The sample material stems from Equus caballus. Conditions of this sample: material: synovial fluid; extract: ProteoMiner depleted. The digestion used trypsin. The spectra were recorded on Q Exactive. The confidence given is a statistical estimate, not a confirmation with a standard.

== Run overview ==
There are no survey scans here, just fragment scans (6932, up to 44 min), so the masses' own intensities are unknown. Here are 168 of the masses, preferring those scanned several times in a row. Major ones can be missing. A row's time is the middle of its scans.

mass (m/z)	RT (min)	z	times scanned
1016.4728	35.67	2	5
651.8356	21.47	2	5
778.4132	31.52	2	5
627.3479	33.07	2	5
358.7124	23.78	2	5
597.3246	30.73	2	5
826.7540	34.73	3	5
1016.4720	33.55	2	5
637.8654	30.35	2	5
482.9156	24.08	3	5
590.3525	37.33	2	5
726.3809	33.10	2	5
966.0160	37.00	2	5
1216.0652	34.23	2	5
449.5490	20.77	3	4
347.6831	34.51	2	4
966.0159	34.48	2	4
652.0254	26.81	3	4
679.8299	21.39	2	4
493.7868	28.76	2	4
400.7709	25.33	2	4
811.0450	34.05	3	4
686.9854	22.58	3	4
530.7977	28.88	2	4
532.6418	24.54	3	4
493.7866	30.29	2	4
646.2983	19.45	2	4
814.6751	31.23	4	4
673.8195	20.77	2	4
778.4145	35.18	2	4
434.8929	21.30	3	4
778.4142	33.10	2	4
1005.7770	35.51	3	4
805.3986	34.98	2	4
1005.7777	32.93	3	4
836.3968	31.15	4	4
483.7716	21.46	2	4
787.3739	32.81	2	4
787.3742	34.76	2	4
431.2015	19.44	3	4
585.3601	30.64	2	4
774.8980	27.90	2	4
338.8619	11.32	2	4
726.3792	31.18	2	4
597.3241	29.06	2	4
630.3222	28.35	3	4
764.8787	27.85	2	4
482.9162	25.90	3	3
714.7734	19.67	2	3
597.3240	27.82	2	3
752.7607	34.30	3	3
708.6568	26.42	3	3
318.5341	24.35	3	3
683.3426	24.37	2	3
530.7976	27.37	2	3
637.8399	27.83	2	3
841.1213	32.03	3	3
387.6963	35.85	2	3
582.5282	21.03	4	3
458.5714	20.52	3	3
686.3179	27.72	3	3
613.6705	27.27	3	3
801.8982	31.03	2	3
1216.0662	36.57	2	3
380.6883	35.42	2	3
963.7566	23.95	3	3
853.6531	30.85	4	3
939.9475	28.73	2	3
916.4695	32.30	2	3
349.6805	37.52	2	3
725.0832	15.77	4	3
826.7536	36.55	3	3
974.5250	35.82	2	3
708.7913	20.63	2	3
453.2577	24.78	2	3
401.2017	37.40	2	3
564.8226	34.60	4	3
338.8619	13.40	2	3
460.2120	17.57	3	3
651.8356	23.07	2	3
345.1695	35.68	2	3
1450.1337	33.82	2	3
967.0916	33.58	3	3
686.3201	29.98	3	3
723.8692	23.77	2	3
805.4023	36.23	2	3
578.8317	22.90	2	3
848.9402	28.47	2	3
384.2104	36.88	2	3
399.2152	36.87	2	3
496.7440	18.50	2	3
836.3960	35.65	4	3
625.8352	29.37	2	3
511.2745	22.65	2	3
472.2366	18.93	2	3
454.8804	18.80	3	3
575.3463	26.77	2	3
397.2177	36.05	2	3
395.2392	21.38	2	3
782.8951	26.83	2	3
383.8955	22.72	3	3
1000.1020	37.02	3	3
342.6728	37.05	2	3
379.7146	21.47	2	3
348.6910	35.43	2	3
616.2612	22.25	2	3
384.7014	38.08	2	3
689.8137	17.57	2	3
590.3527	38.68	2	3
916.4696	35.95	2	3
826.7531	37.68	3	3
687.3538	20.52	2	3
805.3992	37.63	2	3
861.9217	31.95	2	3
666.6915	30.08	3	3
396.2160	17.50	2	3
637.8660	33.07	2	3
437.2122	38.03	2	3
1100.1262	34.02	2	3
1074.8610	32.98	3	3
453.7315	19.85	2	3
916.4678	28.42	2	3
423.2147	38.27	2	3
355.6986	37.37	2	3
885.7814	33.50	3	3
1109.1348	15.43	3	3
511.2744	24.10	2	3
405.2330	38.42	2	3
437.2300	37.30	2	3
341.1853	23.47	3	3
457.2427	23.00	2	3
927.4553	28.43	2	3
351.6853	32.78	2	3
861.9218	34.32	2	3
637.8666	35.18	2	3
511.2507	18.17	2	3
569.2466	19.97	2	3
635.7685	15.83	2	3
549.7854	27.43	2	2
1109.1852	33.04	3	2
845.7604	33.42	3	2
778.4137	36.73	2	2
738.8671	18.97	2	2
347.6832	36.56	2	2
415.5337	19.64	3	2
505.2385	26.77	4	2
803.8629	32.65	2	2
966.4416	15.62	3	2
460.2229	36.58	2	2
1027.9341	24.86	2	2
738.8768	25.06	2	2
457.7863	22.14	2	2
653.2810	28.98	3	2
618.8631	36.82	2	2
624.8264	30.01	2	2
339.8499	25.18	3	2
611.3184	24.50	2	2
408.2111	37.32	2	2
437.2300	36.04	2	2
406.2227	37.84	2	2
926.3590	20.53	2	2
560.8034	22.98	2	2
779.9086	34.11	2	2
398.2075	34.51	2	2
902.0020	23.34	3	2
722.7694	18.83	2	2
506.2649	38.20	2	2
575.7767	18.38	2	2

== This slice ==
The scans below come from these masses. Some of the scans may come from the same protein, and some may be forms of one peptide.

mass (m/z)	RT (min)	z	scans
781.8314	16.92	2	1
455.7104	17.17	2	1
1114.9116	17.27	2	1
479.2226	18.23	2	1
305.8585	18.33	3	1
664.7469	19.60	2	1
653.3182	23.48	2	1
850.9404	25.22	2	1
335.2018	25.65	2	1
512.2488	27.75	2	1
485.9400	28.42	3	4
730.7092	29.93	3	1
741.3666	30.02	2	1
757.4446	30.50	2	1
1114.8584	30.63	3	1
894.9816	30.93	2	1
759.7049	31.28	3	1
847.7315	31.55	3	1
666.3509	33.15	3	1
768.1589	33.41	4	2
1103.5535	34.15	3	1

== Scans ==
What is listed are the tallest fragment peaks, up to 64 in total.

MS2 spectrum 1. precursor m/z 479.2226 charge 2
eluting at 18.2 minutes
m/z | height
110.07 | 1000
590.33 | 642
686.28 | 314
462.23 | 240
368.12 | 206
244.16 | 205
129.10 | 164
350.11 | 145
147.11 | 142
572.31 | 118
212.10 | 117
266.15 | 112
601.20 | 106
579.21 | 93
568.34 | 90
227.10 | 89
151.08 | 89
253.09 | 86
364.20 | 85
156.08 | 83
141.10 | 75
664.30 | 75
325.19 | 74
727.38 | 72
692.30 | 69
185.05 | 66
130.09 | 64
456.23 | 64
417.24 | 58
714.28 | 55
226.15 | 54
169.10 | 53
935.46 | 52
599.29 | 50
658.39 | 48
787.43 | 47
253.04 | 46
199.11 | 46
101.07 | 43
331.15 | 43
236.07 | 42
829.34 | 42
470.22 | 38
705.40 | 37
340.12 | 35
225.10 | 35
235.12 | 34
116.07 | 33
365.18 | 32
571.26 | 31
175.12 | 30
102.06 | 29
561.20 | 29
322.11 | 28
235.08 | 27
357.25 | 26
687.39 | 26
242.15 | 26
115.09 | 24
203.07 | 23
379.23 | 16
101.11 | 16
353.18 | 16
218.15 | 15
Marked peaks: 101.11: imm(K); 110.07: imm(H); 129.10: y1-H2O; 130.09: y1-NH3; 147.11: y1; 226.15: y2-H2O; 244.16: y2; 253.04: b2; 325.19: int. PNL; 357.25: y3; 470.22: precursor-H2O^2+; 568.34: y5; 601.20: b5; 686.28: a6; 705.40: y6; 714.28: b6
Peptide call: DDHPNLPK, carrying a sodium ion in place of a proton (+21.982 Da) at an undetermined site (high)
From: Albumin (ALB, P35747)

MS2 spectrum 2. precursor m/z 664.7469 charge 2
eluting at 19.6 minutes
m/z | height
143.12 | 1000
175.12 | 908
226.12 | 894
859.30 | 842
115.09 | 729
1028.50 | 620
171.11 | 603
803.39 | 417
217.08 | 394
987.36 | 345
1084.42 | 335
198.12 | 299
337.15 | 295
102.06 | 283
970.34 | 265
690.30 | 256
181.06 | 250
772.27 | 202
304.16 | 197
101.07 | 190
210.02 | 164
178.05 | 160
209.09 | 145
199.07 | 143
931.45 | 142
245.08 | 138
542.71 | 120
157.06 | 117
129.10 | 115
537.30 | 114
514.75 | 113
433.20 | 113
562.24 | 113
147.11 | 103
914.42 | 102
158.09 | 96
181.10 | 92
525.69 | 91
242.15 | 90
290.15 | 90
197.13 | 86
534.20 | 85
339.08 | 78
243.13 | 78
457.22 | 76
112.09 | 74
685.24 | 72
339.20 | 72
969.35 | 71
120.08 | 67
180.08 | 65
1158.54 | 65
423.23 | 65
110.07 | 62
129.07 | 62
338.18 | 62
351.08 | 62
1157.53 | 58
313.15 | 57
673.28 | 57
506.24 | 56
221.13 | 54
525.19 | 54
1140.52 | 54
Marked peaks: nothing assigned
Peptide call: unknown
Some peaks fit a peptide that may have been co-isolated: AVEPQLQEEER/2 at m/z 664.33, with 171.11: b2; 175.12: y1; 304.16: y2; 433.20: y3; 562.24: y4; 690.30: y5; 803.39: y6; 931.45: y7; 1028.50: y8

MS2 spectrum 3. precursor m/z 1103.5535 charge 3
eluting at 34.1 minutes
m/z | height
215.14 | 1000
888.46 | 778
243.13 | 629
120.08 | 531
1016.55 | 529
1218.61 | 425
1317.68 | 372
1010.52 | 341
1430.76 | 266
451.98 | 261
Marked peaks: 120.08: imm(F); 215.14: a2; 243.13: b2; 888.46: y7; 1010.52: y18^2+; 1016.55: y8; 1218.61: y10; 1317.68: y11; 1430.76: y12
Peptide call: EIVDTNGAGDAFVGGFLSQLVSDKPLTEC(cam)IR (low)
From: Adenosine kinase (ADK, A0A9L0RCJ9), if the peptide is right

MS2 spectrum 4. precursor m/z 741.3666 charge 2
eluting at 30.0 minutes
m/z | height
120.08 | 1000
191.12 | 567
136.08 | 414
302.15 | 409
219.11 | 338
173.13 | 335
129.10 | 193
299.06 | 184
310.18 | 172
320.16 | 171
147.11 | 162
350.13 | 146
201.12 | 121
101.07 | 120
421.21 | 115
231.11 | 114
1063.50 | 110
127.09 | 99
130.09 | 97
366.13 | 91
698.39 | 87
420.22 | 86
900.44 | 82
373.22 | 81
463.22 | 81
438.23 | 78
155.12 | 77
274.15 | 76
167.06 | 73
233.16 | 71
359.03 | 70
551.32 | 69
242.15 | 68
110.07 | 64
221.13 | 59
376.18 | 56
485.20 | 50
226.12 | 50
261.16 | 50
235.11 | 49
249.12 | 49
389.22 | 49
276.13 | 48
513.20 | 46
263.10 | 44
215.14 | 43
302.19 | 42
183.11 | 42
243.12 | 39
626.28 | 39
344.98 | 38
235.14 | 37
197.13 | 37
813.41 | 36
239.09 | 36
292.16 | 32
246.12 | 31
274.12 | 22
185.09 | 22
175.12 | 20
Marked peaks: 101.07: imm(Q); 120.08: imm(F); 129.10: y1-H2O; 130.09: y1-NH3; 136.08: imm(Y); 147.11: y1; 173.13: int. TV-CO; 183.11: int. TV-H2O; 191.12: a2; 201.12: int. TV; 219.11: b2; 221.13: int. FT-CO; 231.11: int. FT-H2O; 233.16: int. FL-CO; 235.11: int. DF-CO; 242.15: int. LQ; 249.12: int. FT; 261.16: int. FL; 263.10: int. DF; 292.16: a3; 302.15: b3-H2O; 310.18: y2; 320.16: b3; 350.13: int. SDF; 366.13: int. YSD; 376.18: int. DFL; 389.22: int. FLQ; 420.22: y3-H2O; 421.21: y3-NH3; 438.23: y3; 463.22: int. SDFL; 513.20: int. YSDF; 551.32: y4; 698.39: y5; 813.41: y6; 900.44: y7; 1063.50: y8
Peptide call: AFTVYSDFLQYK (very high)
From: Cathepsin B (CTSB, A0A3Q2LB56)

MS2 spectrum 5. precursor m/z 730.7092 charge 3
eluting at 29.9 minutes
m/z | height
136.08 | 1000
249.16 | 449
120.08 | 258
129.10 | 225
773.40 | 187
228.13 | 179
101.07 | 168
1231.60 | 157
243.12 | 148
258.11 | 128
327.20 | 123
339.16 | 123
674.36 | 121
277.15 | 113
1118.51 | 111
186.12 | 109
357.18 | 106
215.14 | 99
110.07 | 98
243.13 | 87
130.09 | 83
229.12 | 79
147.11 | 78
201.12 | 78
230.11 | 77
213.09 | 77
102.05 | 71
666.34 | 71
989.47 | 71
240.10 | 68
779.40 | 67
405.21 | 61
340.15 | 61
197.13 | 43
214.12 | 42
Marked peaks: 101.07: imm(Q); 102.05: imm(E); 110.07: imm(H); 120.08: imm(F); 129.10: y1-H2O; 130.09: y1-NH3; 136.08: imm(Y); 147.11: y1; 186.12: int. NV-CO; 201.12: int. EV-CO; 214.12: int. NV; 215.14: int. LE-CO; 228.13: int. IN; 229.12: int. EV; 230.11: int. QE-CO; 240.10: int. QE-H2O; 243.13: int. LE; 249.16: a2; 258.11: int. QE; 277.15: b2; 327.20: int. VIN; 339.16: int. QEV-H2O; 357.18: int. QEV; 405.21: b3; 773.40: y6; 779.40: y13^2+; 989.47: y8; 1118.51: y9; 1231.60: y10
Peptide call: YLQEVINVLETDGHFREK (high)
From: Nucleobindin-1 (NUCB1, A0A3Q2KN19)

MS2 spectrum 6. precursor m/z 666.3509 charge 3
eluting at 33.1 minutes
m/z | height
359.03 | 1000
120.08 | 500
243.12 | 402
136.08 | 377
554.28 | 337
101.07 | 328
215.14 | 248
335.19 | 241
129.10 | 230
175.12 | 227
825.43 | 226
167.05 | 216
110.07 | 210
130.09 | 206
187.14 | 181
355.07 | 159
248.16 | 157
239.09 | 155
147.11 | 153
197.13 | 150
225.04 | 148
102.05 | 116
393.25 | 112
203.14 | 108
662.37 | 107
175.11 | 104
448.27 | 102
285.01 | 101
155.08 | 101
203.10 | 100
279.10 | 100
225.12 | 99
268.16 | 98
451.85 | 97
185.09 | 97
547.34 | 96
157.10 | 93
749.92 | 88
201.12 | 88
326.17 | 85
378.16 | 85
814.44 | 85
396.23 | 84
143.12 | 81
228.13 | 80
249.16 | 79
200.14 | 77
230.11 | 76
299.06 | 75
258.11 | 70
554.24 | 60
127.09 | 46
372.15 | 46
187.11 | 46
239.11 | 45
Marked peaks: 101.07: imm(Q); 102.05: imm(E); 129.10: y1-H2O; 130.09: y1-NH3; 136.08: imm(Y); 147.11: y1; 175.11: a2; 185.09: b2-H2O; 203.10: b2; 248.16: y2; 335.19: y3; 372.15: int. QEN; 378.16: int. YDV; 448.27: y4; 547.34: y5; 662.37: y6; 825.43: y7
Peptide call: TTQENISLATIYDVLSTK (high)
From: Acid ceramidase (ASAH1, F7BXK6)

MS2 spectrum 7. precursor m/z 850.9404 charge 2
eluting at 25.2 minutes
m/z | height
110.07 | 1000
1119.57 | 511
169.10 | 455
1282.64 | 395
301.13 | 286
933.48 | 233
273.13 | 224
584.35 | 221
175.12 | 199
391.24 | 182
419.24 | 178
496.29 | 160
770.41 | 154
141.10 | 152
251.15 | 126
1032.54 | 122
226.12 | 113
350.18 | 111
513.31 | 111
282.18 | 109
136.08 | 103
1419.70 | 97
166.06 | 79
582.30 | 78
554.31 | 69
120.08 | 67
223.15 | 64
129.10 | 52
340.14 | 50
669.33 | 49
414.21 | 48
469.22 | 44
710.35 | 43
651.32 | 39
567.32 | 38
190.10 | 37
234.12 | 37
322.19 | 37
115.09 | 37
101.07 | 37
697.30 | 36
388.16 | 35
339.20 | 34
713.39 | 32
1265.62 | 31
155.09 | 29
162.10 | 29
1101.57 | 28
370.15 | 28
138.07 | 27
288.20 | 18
Marked peaks: 101.07: imm(Q); 110.07: imm(H); 136.08: imm(Y); 141.10: a2; 169.10: b2; 175.12: y1; 223.15: int. IH-CO; 226.12: int. PQ; 251.15: int. IH; 273.13: int. HY-CO; 282.18: b3; 288.20: y2; 301.13: int. HY; 322.19: int. AIH; 339.20: int. PQI; 370.15: int. HYS-H2O; 388.16: int. HYS; 391.24: a4; 414.21: int. IHY; 419.24: b4; 496.29: y4-NH3; 513.31: y4; 554.31: a5; 567.32: y5-NH3; 582.30: b5; 584.35: y5; 651.32: b6-H2O; 669.33: b6; 710.35: y12^2+; 713.39: y6; 770.41: y7; 933.48: y8; 1032.54: y9; 1101.57: y10-H2O; 1119.57: y10; 1265.62: y11-NH3; 1282.64: y11; 1419.70: y12
Peptide call: PAIHYSVYGEAPQIR (very high)
From: SMB domain-containing protein (F6VTD3)

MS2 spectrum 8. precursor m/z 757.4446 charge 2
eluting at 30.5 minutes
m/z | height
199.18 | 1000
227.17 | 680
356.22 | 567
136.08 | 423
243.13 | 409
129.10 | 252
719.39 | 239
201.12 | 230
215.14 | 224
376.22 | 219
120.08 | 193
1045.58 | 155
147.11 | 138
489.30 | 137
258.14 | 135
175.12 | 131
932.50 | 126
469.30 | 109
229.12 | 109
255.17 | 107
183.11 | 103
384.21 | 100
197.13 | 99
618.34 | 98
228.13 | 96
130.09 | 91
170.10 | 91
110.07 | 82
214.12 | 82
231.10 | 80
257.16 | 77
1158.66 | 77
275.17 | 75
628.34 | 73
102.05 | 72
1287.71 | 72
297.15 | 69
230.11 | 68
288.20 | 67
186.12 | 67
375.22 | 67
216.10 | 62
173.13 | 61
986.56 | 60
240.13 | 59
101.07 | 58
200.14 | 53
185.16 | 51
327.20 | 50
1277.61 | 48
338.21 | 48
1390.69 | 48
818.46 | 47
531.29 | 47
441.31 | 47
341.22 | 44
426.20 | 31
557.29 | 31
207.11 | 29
Marked peaks: 101.07: imm(Q); 102.05: imm(E); 129.10: y1-H2O; 130.09: y1-NH3; 147.11: y1; 173.13: int. VT-CO; 183.11: int. VT-H2O; 186.12: int. NV-CO; 197.13: int. LT-H2O; 199.18: a2; 200.14: int. LN-CO; 201.12: int. VT; 214.12: int. NV; 215.14: int. LT; 227.17: b2; 228.13: int. LN; 230.11: int. TQ; 231.10: int. TE; 243.13: int. IE; 257.16: y2-H2O; 258.14: y2-NH3; 275.17: y2; 327.20: int. LNV; 338.21: b3-H2O; 341.22: int. LLN; 356.22: b3; 376.22: y3; 441.31: a4; 469.30: b4; 489.30: y4; 618.34: y5; 719.39: y6; 818.46: y7; 932.50: y8; 1045.58: y9; 1158.66: y10; 1287.71: y11
Peptide call: IIELLNVTELTQK (very high)
From: Signal transducer and activator of transcription (STAT1, A0A9L0RQS9)

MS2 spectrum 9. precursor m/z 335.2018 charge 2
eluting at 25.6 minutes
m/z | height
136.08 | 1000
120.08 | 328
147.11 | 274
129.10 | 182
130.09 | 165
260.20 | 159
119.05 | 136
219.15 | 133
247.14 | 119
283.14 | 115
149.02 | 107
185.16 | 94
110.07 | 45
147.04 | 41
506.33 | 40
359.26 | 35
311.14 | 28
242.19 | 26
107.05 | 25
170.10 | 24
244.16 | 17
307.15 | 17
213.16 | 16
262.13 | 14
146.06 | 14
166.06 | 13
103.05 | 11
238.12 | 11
Marked peaks: nothing assigned
Peptide call: no confident match

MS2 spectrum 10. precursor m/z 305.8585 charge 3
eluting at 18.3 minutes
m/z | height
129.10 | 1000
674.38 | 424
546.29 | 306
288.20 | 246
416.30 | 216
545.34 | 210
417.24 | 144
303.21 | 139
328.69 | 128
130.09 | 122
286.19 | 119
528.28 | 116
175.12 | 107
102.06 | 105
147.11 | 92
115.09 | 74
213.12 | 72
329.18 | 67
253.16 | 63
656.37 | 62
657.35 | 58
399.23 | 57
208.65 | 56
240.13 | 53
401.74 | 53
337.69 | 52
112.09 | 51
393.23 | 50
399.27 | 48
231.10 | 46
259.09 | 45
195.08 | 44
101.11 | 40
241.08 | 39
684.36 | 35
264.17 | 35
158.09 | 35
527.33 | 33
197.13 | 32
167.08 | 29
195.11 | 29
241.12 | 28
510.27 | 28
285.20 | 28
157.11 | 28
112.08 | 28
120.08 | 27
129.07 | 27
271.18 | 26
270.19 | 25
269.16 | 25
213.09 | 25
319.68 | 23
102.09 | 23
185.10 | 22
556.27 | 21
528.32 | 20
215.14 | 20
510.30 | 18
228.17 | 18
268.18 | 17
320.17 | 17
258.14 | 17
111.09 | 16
Marked peaks: 101.11: imm(K); 102.06: imm(E); 112.09: imm(R-NH3); 129.10: y1-H2O; 130.09: y1-NH3; 147.11: y1; 208.65: y3^2+; 264.17: y4-H2O^2+; 285.20: y2-H2O; 286.19: y2-NH3; 303.21: y2; 328.69: y5-H2O^2+; 329.18: y5-NH3^2+; 337.69: y5^2+; 393.23: y6-NH3^2+; 399.23: int. EIR; 399.27: y3-NH3; 401.74: y6^2+; 416.30: y3; 527.33: y4-H2O; 528.28: int. EEIR; 528.32: y4-NH3; 545.34: y4; 656.37: y5-H2O; 657.35: y5-NH3; 674.38: y5
Peptide call: LKEEIRK (high)

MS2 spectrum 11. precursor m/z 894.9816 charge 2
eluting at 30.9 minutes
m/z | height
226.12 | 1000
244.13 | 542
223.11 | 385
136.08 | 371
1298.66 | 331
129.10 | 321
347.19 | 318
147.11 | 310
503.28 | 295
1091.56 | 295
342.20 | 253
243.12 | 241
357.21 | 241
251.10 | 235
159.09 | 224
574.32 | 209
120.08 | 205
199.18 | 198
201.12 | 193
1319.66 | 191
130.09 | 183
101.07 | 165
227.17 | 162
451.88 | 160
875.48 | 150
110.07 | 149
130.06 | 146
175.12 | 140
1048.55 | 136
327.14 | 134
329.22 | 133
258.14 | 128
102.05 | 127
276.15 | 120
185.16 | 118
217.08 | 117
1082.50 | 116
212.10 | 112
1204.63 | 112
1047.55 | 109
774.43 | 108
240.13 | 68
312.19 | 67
Marked peaks: 102.05: imm(E); 129.10: y1-H2O; 130.09: y1-NH3; 147.11: y1; 199.18: int. LL-CO; 201.12: int. LS; 217.08: int. SE; 226.12: b3-H2O; 227.17: int. LL; 244.13: b3; 258.14: y2-H2O; 276.15: y2; 329.22: a4; 342.20: int. LLD; 347.19: y3; 357.21: b4; 503.28: y5; 574.32: y6; 774.43: y8; 875.48: y9; 1091.56: y11; 1204.63: y12; 1319.66: y13
Peptide call: GSVLLDLSETSLAGVAEK (very high)
From: Anion exchange protein (SLC4A1, Q2Z1P9)

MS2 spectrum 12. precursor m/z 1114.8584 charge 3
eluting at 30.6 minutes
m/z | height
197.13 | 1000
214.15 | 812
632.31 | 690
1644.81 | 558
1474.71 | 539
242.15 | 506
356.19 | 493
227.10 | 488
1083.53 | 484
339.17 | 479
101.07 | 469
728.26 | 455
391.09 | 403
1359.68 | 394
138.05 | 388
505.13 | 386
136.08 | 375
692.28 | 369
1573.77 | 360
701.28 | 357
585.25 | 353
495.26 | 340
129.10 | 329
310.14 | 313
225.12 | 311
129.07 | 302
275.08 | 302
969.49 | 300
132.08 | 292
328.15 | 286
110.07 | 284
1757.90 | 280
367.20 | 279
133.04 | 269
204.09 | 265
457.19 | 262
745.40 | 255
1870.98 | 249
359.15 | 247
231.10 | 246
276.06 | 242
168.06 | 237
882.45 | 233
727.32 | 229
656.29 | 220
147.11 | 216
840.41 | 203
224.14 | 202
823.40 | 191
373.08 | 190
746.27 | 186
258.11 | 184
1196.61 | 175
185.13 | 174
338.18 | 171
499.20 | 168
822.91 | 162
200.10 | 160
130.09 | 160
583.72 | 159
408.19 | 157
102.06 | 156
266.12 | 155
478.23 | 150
Marked peaks: 101.07: a1; 102.06: imm(E); 110.07: imm(H); 129.10: y1-H2O; 130.09: y1-NH3; 133.04: imm(C(cam)); 136.08: imm(Y); 147.11: y1; 185.13: int. AL; 200.10: int. QA; 214.15: a2; 224.14: b2-H2O; 225.12: b2-NH3; 227.10: int. PE; 231.10: int. ET; 242.15: b2; 258.11: int. EQ; 266.12: int. HQ; 275.08: int. NC(cam); 276.06: int. C(cam)D; 310.14: int. PET-H2O; 328.15: int. PET; 338.18: b3-H2O; 339.17: b3-NH3; 356.19: b3; 359.15: int. TEQ; 367.20: y3; 391.09: int. C(cam)DD; 457.19: int. PETE; 478.23: y4-NH3; 495.26: y4; 499.20: b4-NH3; 505.13: int. NC(cam)DD; 585.25: int. PETEQ; 632.31: y5; 656.29: int. PETEQA; 728.26: b6-H2O; 745.40: y6; 746.27: b6; 822.91: y14^2+; 882.45: y7; 969.49: y8; 1083.53: y9; 1196.61: y10; 1359.68: y11; 1474.71: y12; 1573.77: y13; 1644.81: y14; 1757.90: y15; 1870.98: y16
Peptide call: QLNC(cam)DDPETEQAALLAVDYINSHIHQGYK (very high)
From: Alpha-2-HS-glycoprotein (AHSG, A0A5F5Q0V8)

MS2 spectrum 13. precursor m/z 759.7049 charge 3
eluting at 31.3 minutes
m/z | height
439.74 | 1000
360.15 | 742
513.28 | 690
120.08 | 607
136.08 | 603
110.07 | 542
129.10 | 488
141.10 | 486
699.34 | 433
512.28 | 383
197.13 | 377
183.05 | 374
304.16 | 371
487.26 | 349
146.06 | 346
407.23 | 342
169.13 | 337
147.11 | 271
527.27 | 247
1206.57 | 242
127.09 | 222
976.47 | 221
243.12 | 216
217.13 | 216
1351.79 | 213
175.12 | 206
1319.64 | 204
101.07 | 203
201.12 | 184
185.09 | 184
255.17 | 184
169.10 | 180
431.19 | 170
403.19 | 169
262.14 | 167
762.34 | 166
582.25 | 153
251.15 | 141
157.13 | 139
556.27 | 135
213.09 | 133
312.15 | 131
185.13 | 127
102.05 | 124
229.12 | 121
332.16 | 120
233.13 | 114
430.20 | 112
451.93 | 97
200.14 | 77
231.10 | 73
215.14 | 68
Marked peaks: 102.05: imm(E); 110.07: imm(H); 120.08: imm(F); 129.10: y1-H2O; 147.11: y1; 262.14: y2; 304.16: a2; 312.15: int. DPV; 332.16: b2; 360.15: int. PFD; 403.19: b3; 431.19: int. APFD; 512.28: y4; 556.27: int. PFDPV; 762.34: b6; 976.47: y8; 1206.57: y10; 1319.64: y11
Peptide call: W(diox)LAPFDPVLTETDTFHLDK (high)
From: Serpin family A member 10 (SERPINA10, A0A5F5Q4D2)

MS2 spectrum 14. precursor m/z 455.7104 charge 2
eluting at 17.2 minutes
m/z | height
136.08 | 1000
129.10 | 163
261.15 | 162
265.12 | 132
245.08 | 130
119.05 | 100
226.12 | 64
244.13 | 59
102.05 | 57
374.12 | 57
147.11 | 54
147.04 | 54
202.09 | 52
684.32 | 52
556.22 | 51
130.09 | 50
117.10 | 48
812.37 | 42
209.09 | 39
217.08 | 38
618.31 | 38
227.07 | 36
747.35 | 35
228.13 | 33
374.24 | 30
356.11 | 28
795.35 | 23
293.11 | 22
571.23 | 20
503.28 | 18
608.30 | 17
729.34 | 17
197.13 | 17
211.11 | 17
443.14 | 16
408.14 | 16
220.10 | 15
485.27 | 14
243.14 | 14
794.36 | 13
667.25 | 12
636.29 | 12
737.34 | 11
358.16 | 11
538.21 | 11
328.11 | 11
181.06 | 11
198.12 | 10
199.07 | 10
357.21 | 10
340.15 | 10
Marked peaks: 102.05: imm(E); 129.10: y1-H2O; 130.09: y1-NH3; 136.08: imm(Y); 147.11: y1; 217.08: int. ED-CO; 227.07: int. ED-H2O; 228.13: int. IN; 243.14: y2-H2O; 244.13: y2-NH3; 245.08: int. ED; 261.15: y2; 265.12: a2; 293.11: b2; 340.15: int. DEI-H2O; 356.11: int. EDE-H2O; 357.21: y3-NH3; 358.16: int. DEI; 374.12: int. EDE; 374.24: y3; 408.14: b3; 485.27: y4-H2O; 503.28: y4; 618.31: y5; 729.34: y6-H2O; 747.35: y6
Peptide call: YEDEINK (very high)
From: Keratin, type II cytoskeletal 1 (KRT1, P04264, Homo sapiens) (or a close relative), a common contaminant

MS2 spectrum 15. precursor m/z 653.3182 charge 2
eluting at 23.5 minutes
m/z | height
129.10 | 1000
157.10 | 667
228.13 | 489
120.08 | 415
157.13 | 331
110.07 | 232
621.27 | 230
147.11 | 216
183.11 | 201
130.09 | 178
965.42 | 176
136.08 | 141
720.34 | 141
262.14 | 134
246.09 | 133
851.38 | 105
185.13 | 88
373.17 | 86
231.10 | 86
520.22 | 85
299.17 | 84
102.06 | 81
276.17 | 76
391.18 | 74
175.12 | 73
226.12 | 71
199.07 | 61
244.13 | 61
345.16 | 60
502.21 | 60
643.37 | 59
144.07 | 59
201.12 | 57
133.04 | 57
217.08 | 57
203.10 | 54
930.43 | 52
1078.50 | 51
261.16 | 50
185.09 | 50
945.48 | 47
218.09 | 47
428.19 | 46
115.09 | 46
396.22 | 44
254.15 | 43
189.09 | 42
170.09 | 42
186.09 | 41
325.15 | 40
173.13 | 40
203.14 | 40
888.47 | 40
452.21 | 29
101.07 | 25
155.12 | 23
Marked peaks: 102.06: imm(E); 129.10: a2; 130.09: y1-NH3; 147.11: y1; 157.10: b2; 157.13: int. AI-CO; 173.13: int. VT-CO; 183.11: int. VT-H2O; 185.13: int. AI; 201.12: int. VT; 203.10: int. TE-CO; 218.09: int. NM-CO; 228.13: b3; 231.10: int. TE; 244.13: y2-H2O; 246.09: int. NM; 262.14: y2; 299.17: int. AIN; 345.16: int. NMV; 373.17: y3-H2O; 391.18: y3; 502.21: y4-H2O; 520.22: y4; 621.27: y5; 720.34: y6; 851.38: y7; 965.42: y8; 1078.50: y9
Peptide call: GVAINMVTEEDK (very high)
From: RNA helicase (EIF4A1, F6XTN1)

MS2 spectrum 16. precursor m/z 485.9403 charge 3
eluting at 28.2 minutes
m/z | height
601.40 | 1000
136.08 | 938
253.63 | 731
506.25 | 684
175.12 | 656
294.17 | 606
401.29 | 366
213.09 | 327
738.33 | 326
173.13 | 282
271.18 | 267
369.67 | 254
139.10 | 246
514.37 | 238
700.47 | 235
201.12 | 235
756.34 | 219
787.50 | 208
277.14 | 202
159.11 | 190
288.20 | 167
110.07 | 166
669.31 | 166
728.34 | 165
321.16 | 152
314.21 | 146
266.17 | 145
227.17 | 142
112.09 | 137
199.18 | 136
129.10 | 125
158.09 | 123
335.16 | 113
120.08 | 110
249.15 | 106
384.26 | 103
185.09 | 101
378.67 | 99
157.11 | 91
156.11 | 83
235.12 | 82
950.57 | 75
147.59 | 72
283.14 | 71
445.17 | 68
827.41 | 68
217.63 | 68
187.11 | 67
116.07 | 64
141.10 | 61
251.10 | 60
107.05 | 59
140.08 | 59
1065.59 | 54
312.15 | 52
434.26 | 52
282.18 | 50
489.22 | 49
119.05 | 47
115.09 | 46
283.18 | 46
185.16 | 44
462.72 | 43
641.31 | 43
Marked peaks: 110.07: imm(H); 112.09: imm(R-NH3); 136.08: imm(Y); 147.59: b2^2+; 157.11: y1-H2O; 158.09: y1-NH3; 173.13: int. SL-CO; 175.12: y1; 185.09: int. PD-CO; 187.11: b3-H2O^2+; 199.18: int. LL-CO; 201.12: int. SL; 213.09: int. PD; 227.17: int. LL; 235.12: int. HP; 251.10: int. YS; 253.63: b4^2+; 266.17: a2; 271.18: y2-NH3; 277.14: b2-NH3; 288.20: y2; 294.17: b2; 314.21: int. SLL; 335.16: b5^2+; 369.67: b6-H2O^2+; 378.67: b6^2+; 384.26: y3-NH3; 401.29: y3; 462.72: b8-H2O^2+; 489.22: b4-NH3; 506.25: b4; 514.37: y4; 601.40: y5; 641.31: a5; 669.31: b5; 700.47: y6; 728.34: a6; 738.33: b6-H2O; 756.34: b6; 787.50: y7; 950.57: y8; 1065.59: y9
Peptide call: RHPDYSVSLLLR (very high)
From: Albumin (ALB, P35747)

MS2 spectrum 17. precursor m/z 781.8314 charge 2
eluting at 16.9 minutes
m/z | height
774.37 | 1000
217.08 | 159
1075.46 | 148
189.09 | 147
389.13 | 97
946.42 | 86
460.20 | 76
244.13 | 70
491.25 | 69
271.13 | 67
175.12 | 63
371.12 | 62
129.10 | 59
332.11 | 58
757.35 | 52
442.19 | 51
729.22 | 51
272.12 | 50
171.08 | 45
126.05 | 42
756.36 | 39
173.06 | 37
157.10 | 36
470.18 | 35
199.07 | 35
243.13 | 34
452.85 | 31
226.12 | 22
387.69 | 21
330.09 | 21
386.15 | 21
Marked peaks: 129.10: int. GV-CO; 157.10: int. GV; 173.06: int. DG; 175.12: y1; 189.09: a2; 199.07: b2-H2O; 217.08: b2; 272.12: int. DGV; 332.11: b3; 371.12: b4-H2O; 387.69: y7^2+; 389.13: b4; 470.18: b5-H2O; 491.25: y4; 756.36: y7-H2O; 757.35: y7-NH3; 774.37: y7; 946.42: y9; 1075.46: y10
Peptide call: SEDGVEGDPGETQSR (very high)
From: AHNAK nucleoprotein (AHNAK, A0A3Q2HJF2)

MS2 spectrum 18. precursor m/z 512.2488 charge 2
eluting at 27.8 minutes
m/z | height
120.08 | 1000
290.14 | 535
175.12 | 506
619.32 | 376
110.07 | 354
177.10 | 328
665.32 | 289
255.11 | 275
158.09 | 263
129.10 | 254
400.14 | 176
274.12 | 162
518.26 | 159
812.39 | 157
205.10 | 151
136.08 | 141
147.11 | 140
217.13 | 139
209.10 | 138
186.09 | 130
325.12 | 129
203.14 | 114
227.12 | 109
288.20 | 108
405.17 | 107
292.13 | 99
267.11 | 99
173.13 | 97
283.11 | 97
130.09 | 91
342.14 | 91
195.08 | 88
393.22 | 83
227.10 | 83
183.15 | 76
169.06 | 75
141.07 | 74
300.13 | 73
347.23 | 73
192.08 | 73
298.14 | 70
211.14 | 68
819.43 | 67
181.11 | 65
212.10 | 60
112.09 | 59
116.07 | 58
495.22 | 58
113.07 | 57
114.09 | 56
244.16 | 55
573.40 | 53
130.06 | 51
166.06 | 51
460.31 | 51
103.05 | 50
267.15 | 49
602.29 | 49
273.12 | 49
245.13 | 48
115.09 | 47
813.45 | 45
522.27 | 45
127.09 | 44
Marked peaks: 112.09: imm(R-NH3); 120.08: imm(F); 158.09: y1-NH3; 175.12: y1; 195.08: b2-NH3; 212.10: b2; 217.13: int. PF-CO; 245.13: int. PF; 273.12: y2-NH3; 290.14: y2; 342.14: b3-NH3; 405.17: y3; 518.26: y4; 602.29: b5-NH3; 619.32: b5; 665.32: y5; 812.39: y6
Peptide call: NPFFLDDR (very high)
From: Acid ceramidase (ASAH1, F7BXK6)

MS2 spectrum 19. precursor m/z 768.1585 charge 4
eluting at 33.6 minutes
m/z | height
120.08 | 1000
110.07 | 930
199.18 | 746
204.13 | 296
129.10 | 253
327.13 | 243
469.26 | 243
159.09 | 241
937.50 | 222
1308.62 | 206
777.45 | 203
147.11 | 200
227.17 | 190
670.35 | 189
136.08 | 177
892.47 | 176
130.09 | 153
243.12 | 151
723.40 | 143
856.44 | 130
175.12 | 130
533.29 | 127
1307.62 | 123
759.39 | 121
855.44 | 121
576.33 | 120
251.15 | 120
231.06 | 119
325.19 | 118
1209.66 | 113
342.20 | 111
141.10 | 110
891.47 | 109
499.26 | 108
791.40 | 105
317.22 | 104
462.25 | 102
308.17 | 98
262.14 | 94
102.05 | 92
Marked peaks: 110.07: imm(H); 120.08: imm(F); 129.10: y1-H2O; 130.09: y1-NH3; 147.11: y1; 199.18: a2; 227.17: b2; 251.15: int. HL; 262.14: y2; 308.17: int. AVH; 325.19: int. LPN; 327.13: int. PND; 462.25: y4; 469.26: y9^2+; 533.29: y5; 670.35: y6; 723.40: b13^2+; 937.50: y9; 1209.66: b11
Peptide call: LLSHC(cam)LLSTLAVHLPNDFTPAVHASLDK (high)
From: Hemoglobin subunit alpha (HBA, P01958) (or a close relative)

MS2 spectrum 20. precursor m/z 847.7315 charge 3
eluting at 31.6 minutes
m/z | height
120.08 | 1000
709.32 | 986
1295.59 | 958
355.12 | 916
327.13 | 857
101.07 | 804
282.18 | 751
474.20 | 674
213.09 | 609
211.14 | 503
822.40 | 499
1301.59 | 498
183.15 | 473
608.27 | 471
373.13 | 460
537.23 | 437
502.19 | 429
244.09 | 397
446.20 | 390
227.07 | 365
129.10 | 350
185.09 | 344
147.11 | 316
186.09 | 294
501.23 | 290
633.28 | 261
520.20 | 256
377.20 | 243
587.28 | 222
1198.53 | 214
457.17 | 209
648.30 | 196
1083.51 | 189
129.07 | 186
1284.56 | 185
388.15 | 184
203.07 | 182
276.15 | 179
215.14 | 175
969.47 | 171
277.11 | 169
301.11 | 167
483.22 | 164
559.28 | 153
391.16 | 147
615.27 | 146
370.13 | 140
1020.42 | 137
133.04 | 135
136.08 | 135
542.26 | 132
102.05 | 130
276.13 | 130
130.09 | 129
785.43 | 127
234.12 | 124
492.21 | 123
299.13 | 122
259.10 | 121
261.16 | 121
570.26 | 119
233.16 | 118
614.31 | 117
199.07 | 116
Marked peaks: 101.07: imm(Q); 102.05: a1; 120.08: imm(F); 129.10: y1-H2O; 130.09: y1-NH3; 133.04: imm(C(cam)); 147.11: y1; 183.15: int. LP-CO; 185.09: int. PD-CO; 186.09: int. GQ; 203.07: int. SD; 211.14: int. LP; 213.09: int. PD; 215.14: int. IT; 227.07: b2-H2O; 233.16: int. FL-CO; 244.09: int. DQ; 261.16: int. FL; 276.13: int. QF; 276.15: y2; 301.11: int. DGQ; 327.13: int. PDN; 355.12: b3-H2O; 373.13: b3; 377.20: y3; 388.15: int. SDGQ; 391.16: int. DQF; 446.20: int. ITAC(cam); 474.20: int. PDNF; 492.21: a4; 502.19: b4-H2O; 520.20: b4; 537.23: y4; 542.26: y9^2+; 587.28: int. PDNFI; 608.27: y5; 615.27: b5-H2O; 633.28: b5; 648.30: y11^2+; 709.32: y6; 822.40: y7; 969.47: y8; 1020.42: b9; 1083.51: y9; 1198.53: y10; 1295.59: y11
Peptide call: EDQFLSDGQLLPDNFITAC(cam)TEK (very high)
From: S-formylglutathione hydrolase (ESD, F6XS05)

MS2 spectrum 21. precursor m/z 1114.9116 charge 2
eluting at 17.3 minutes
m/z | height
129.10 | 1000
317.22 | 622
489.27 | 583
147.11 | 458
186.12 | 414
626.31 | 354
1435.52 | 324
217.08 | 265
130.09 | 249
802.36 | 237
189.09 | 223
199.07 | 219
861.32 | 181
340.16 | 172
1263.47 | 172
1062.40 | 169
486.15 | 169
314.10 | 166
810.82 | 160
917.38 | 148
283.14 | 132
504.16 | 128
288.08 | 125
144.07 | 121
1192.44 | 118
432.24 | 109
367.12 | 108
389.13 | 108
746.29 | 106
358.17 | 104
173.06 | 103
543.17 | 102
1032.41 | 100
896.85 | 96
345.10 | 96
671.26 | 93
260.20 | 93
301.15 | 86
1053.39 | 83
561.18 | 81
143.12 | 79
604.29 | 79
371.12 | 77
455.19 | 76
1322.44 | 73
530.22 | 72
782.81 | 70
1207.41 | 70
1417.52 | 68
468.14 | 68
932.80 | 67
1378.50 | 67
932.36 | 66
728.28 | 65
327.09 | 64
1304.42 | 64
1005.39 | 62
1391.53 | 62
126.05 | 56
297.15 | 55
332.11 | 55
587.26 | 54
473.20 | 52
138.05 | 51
Marked peaks: nothing assigned
Peptide call: no reliable match

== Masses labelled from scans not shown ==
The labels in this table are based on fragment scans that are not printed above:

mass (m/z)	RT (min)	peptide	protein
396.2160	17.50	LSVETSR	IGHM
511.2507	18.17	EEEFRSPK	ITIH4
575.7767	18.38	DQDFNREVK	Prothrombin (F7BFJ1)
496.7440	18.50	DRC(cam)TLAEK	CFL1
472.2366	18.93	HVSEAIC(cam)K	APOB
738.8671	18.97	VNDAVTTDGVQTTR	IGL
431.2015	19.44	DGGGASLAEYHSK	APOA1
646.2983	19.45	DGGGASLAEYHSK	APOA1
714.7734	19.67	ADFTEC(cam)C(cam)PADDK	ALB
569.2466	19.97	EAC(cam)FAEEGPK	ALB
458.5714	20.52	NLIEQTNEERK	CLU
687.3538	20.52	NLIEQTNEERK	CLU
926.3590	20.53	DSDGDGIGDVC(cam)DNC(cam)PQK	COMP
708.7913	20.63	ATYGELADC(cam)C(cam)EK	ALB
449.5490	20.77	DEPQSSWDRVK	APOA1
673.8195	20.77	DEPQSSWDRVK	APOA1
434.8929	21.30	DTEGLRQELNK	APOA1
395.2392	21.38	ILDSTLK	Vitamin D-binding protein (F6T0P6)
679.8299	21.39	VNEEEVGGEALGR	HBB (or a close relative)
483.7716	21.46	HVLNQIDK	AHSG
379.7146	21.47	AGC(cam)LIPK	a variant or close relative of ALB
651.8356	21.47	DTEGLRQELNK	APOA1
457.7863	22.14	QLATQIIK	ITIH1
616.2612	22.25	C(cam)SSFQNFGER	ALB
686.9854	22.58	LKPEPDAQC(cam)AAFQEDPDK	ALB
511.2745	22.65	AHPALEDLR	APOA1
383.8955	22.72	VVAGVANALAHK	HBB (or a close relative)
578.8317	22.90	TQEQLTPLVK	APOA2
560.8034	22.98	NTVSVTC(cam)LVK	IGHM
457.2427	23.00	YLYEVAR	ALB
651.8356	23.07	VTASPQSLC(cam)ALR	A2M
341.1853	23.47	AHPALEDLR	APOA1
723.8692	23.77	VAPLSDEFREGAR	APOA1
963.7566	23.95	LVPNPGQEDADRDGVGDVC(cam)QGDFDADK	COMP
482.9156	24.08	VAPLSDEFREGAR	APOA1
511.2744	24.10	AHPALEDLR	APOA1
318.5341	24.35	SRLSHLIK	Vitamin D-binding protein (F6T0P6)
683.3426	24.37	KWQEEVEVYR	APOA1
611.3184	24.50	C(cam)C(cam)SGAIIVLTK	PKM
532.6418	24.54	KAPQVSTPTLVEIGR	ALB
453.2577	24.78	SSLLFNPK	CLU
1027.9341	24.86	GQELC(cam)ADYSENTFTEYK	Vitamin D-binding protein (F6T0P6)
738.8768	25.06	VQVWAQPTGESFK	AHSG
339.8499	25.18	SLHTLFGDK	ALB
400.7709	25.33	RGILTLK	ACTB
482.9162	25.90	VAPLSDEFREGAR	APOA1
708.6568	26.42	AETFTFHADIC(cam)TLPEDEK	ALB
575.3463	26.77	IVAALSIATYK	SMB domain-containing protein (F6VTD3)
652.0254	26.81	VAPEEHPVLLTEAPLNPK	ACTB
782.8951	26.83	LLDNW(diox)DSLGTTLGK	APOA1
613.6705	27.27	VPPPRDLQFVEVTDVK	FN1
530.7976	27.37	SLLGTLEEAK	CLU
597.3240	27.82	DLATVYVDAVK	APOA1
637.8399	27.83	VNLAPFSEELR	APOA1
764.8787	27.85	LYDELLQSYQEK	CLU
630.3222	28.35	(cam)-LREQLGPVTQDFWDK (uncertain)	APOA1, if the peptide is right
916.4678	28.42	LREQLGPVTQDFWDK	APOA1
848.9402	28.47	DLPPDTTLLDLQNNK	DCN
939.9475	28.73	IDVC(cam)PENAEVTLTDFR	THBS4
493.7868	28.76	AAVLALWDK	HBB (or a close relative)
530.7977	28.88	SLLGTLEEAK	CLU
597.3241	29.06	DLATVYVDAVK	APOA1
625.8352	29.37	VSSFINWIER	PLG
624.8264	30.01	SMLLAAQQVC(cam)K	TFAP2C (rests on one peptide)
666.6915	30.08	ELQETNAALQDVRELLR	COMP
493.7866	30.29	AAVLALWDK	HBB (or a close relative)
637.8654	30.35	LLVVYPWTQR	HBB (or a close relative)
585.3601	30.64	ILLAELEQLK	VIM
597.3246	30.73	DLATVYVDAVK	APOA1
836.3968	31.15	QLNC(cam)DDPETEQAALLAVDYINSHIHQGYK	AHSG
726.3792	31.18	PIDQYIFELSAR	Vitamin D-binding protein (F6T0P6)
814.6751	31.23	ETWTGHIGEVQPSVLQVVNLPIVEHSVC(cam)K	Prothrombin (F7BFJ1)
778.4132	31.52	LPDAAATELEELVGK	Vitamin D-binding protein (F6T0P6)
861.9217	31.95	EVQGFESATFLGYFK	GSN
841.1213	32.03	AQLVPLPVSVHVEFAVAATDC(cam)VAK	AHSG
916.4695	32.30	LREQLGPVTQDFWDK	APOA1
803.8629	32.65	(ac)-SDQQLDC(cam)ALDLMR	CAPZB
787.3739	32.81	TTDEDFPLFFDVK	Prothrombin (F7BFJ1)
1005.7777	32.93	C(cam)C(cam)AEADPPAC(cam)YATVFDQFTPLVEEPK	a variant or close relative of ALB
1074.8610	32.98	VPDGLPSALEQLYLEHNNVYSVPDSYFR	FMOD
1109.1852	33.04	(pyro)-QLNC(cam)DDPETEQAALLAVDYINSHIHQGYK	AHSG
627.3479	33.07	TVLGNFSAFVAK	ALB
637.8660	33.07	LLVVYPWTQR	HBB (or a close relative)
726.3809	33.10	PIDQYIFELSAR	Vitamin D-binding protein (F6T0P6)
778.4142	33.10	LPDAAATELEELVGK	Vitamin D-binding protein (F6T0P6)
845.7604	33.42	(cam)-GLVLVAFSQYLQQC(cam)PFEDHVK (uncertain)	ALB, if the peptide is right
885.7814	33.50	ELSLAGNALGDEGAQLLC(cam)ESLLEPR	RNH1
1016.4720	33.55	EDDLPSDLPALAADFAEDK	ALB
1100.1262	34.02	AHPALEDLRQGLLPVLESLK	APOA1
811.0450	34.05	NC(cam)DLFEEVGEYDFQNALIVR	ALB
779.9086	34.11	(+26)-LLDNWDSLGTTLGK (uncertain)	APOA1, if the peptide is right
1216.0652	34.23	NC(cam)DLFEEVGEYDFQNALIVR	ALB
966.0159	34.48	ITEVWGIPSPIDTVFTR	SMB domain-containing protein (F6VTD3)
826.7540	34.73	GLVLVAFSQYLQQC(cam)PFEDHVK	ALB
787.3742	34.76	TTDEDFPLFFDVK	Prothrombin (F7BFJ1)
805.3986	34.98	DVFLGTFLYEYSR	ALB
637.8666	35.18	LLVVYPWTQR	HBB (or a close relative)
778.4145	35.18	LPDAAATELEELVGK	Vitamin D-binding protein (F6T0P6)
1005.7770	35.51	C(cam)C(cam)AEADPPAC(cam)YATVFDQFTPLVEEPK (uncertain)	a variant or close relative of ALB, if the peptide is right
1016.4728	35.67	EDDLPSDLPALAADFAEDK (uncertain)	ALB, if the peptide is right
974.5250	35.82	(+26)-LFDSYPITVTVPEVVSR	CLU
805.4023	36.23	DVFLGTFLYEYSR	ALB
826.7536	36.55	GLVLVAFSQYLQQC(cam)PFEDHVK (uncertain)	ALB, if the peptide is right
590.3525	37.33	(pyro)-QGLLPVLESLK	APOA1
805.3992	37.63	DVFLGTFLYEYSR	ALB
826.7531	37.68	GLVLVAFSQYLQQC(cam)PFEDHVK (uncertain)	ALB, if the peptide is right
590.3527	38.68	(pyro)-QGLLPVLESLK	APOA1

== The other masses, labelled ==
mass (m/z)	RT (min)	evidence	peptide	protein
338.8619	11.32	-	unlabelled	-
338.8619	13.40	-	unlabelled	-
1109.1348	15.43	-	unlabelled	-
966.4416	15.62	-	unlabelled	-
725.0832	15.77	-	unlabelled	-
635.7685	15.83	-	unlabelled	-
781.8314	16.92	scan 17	SEDGVEGDPGETQSR	AHNAK
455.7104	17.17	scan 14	YEDEINK	KRT1 of Homo sapiens (or a close relative), a contaminant
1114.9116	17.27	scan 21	unlabelled	-
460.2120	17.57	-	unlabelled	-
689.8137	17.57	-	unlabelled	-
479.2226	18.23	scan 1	DDHPNLPK with a sodium ion in place of a proton (+21.982 Da) (unlocalised)	ALB
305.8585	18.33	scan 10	LKEEIRK	-
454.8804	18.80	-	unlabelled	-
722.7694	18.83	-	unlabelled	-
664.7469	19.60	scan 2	unlabelled	-
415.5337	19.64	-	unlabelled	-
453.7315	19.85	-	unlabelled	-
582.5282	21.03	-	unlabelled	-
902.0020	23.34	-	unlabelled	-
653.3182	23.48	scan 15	GVAINMVTEEDK	EIF4A1
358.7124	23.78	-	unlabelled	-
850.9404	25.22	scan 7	PAIHYSVYGEAPQIR	SMB domain-containing protein (F6VTD3)
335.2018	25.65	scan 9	unlabelled	-
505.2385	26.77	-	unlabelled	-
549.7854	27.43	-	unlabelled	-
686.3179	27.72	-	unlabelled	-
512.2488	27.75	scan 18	NPFFLDDR	ASAH1
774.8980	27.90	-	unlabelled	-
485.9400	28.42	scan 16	RHPDYSVSLLLR	ALB
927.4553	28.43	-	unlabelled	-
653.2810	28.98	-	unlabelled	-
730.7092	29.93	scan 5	YLQEVINVLETDGHFREK	NUCB1
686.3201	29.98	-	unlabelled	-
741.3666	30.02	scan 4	AFTVYSDFLQYK	CTSB
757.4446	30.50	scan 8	IIELLNVTELTQK	STAT1
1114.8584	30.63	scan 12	QLNC(cam)DDPETEQAALLAVDYINSHIHQGYK	AHSG
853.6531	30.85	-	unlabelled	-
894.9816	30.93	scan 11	GSVLLDLSETSLAGVAEK	SLC4A1
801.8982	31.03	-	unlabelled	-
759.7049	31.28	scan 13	W(diox)LAPFDPVLTETDTFHLDK	SERPINA10
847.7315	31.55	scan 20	EDQFLSDGQLLPDNFITAC(cam)TEK	ESD
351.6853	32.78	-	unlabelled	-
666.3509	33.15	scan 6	TTQENISLATIYDVLSTK	ASAH1
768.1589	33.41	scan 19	LLSHC(cam)LLSTLAVHLPNDFTPAVHASLDK	HBA (or a close relative)
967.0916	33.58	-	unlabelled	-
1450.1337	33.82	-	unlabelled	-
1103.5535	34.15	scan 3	EIVDTNGAGDAFVGGFLSQLVSDKPLTEC(cam)IR (uncertain)	ADK, if the peptide is right
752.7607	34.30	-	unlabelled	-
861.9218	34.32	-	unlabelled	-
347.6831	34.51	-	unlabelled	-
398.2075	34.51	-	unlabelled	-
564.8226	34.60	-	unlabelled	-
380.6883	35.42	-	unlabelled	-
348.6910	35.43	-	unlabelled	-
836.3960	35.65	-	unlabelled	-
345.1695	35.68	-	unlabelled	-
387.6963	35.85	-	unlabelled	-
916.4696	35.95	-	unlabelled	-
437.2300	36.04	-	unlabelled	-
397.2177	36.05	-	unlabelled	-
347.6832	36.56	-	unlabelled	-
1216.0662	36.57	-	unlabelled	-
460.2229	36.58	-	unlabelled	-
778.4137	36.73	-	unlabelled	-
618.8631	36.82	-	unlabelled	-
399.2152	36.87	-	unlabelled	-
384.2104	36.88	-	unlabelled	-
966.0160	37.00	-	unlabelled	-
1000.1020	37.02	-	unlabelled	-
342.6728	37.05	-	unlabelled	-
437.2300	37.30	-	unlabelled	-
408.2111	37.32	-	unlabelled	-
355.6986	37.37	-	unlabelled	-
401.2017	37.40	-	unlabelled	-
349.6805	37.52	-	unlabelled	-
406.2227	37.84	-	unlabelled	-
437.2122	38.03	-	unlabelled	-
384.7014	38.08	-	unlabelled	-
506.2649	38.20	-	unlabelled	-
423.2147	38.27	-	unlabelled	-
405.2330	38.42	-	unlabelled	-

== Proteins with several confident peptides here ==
- Scans 1 and 16: 2 peptides of Albumin (ALB, P35747). These scans cover residues 131-138 and 360-371 of its 607 residues.
- Scans 6 and 18: 2 peptides of Acid ceramidase (ASAH1, F7BXK6). These scans cover residues 326-333 and 344-361 of its 405 residues.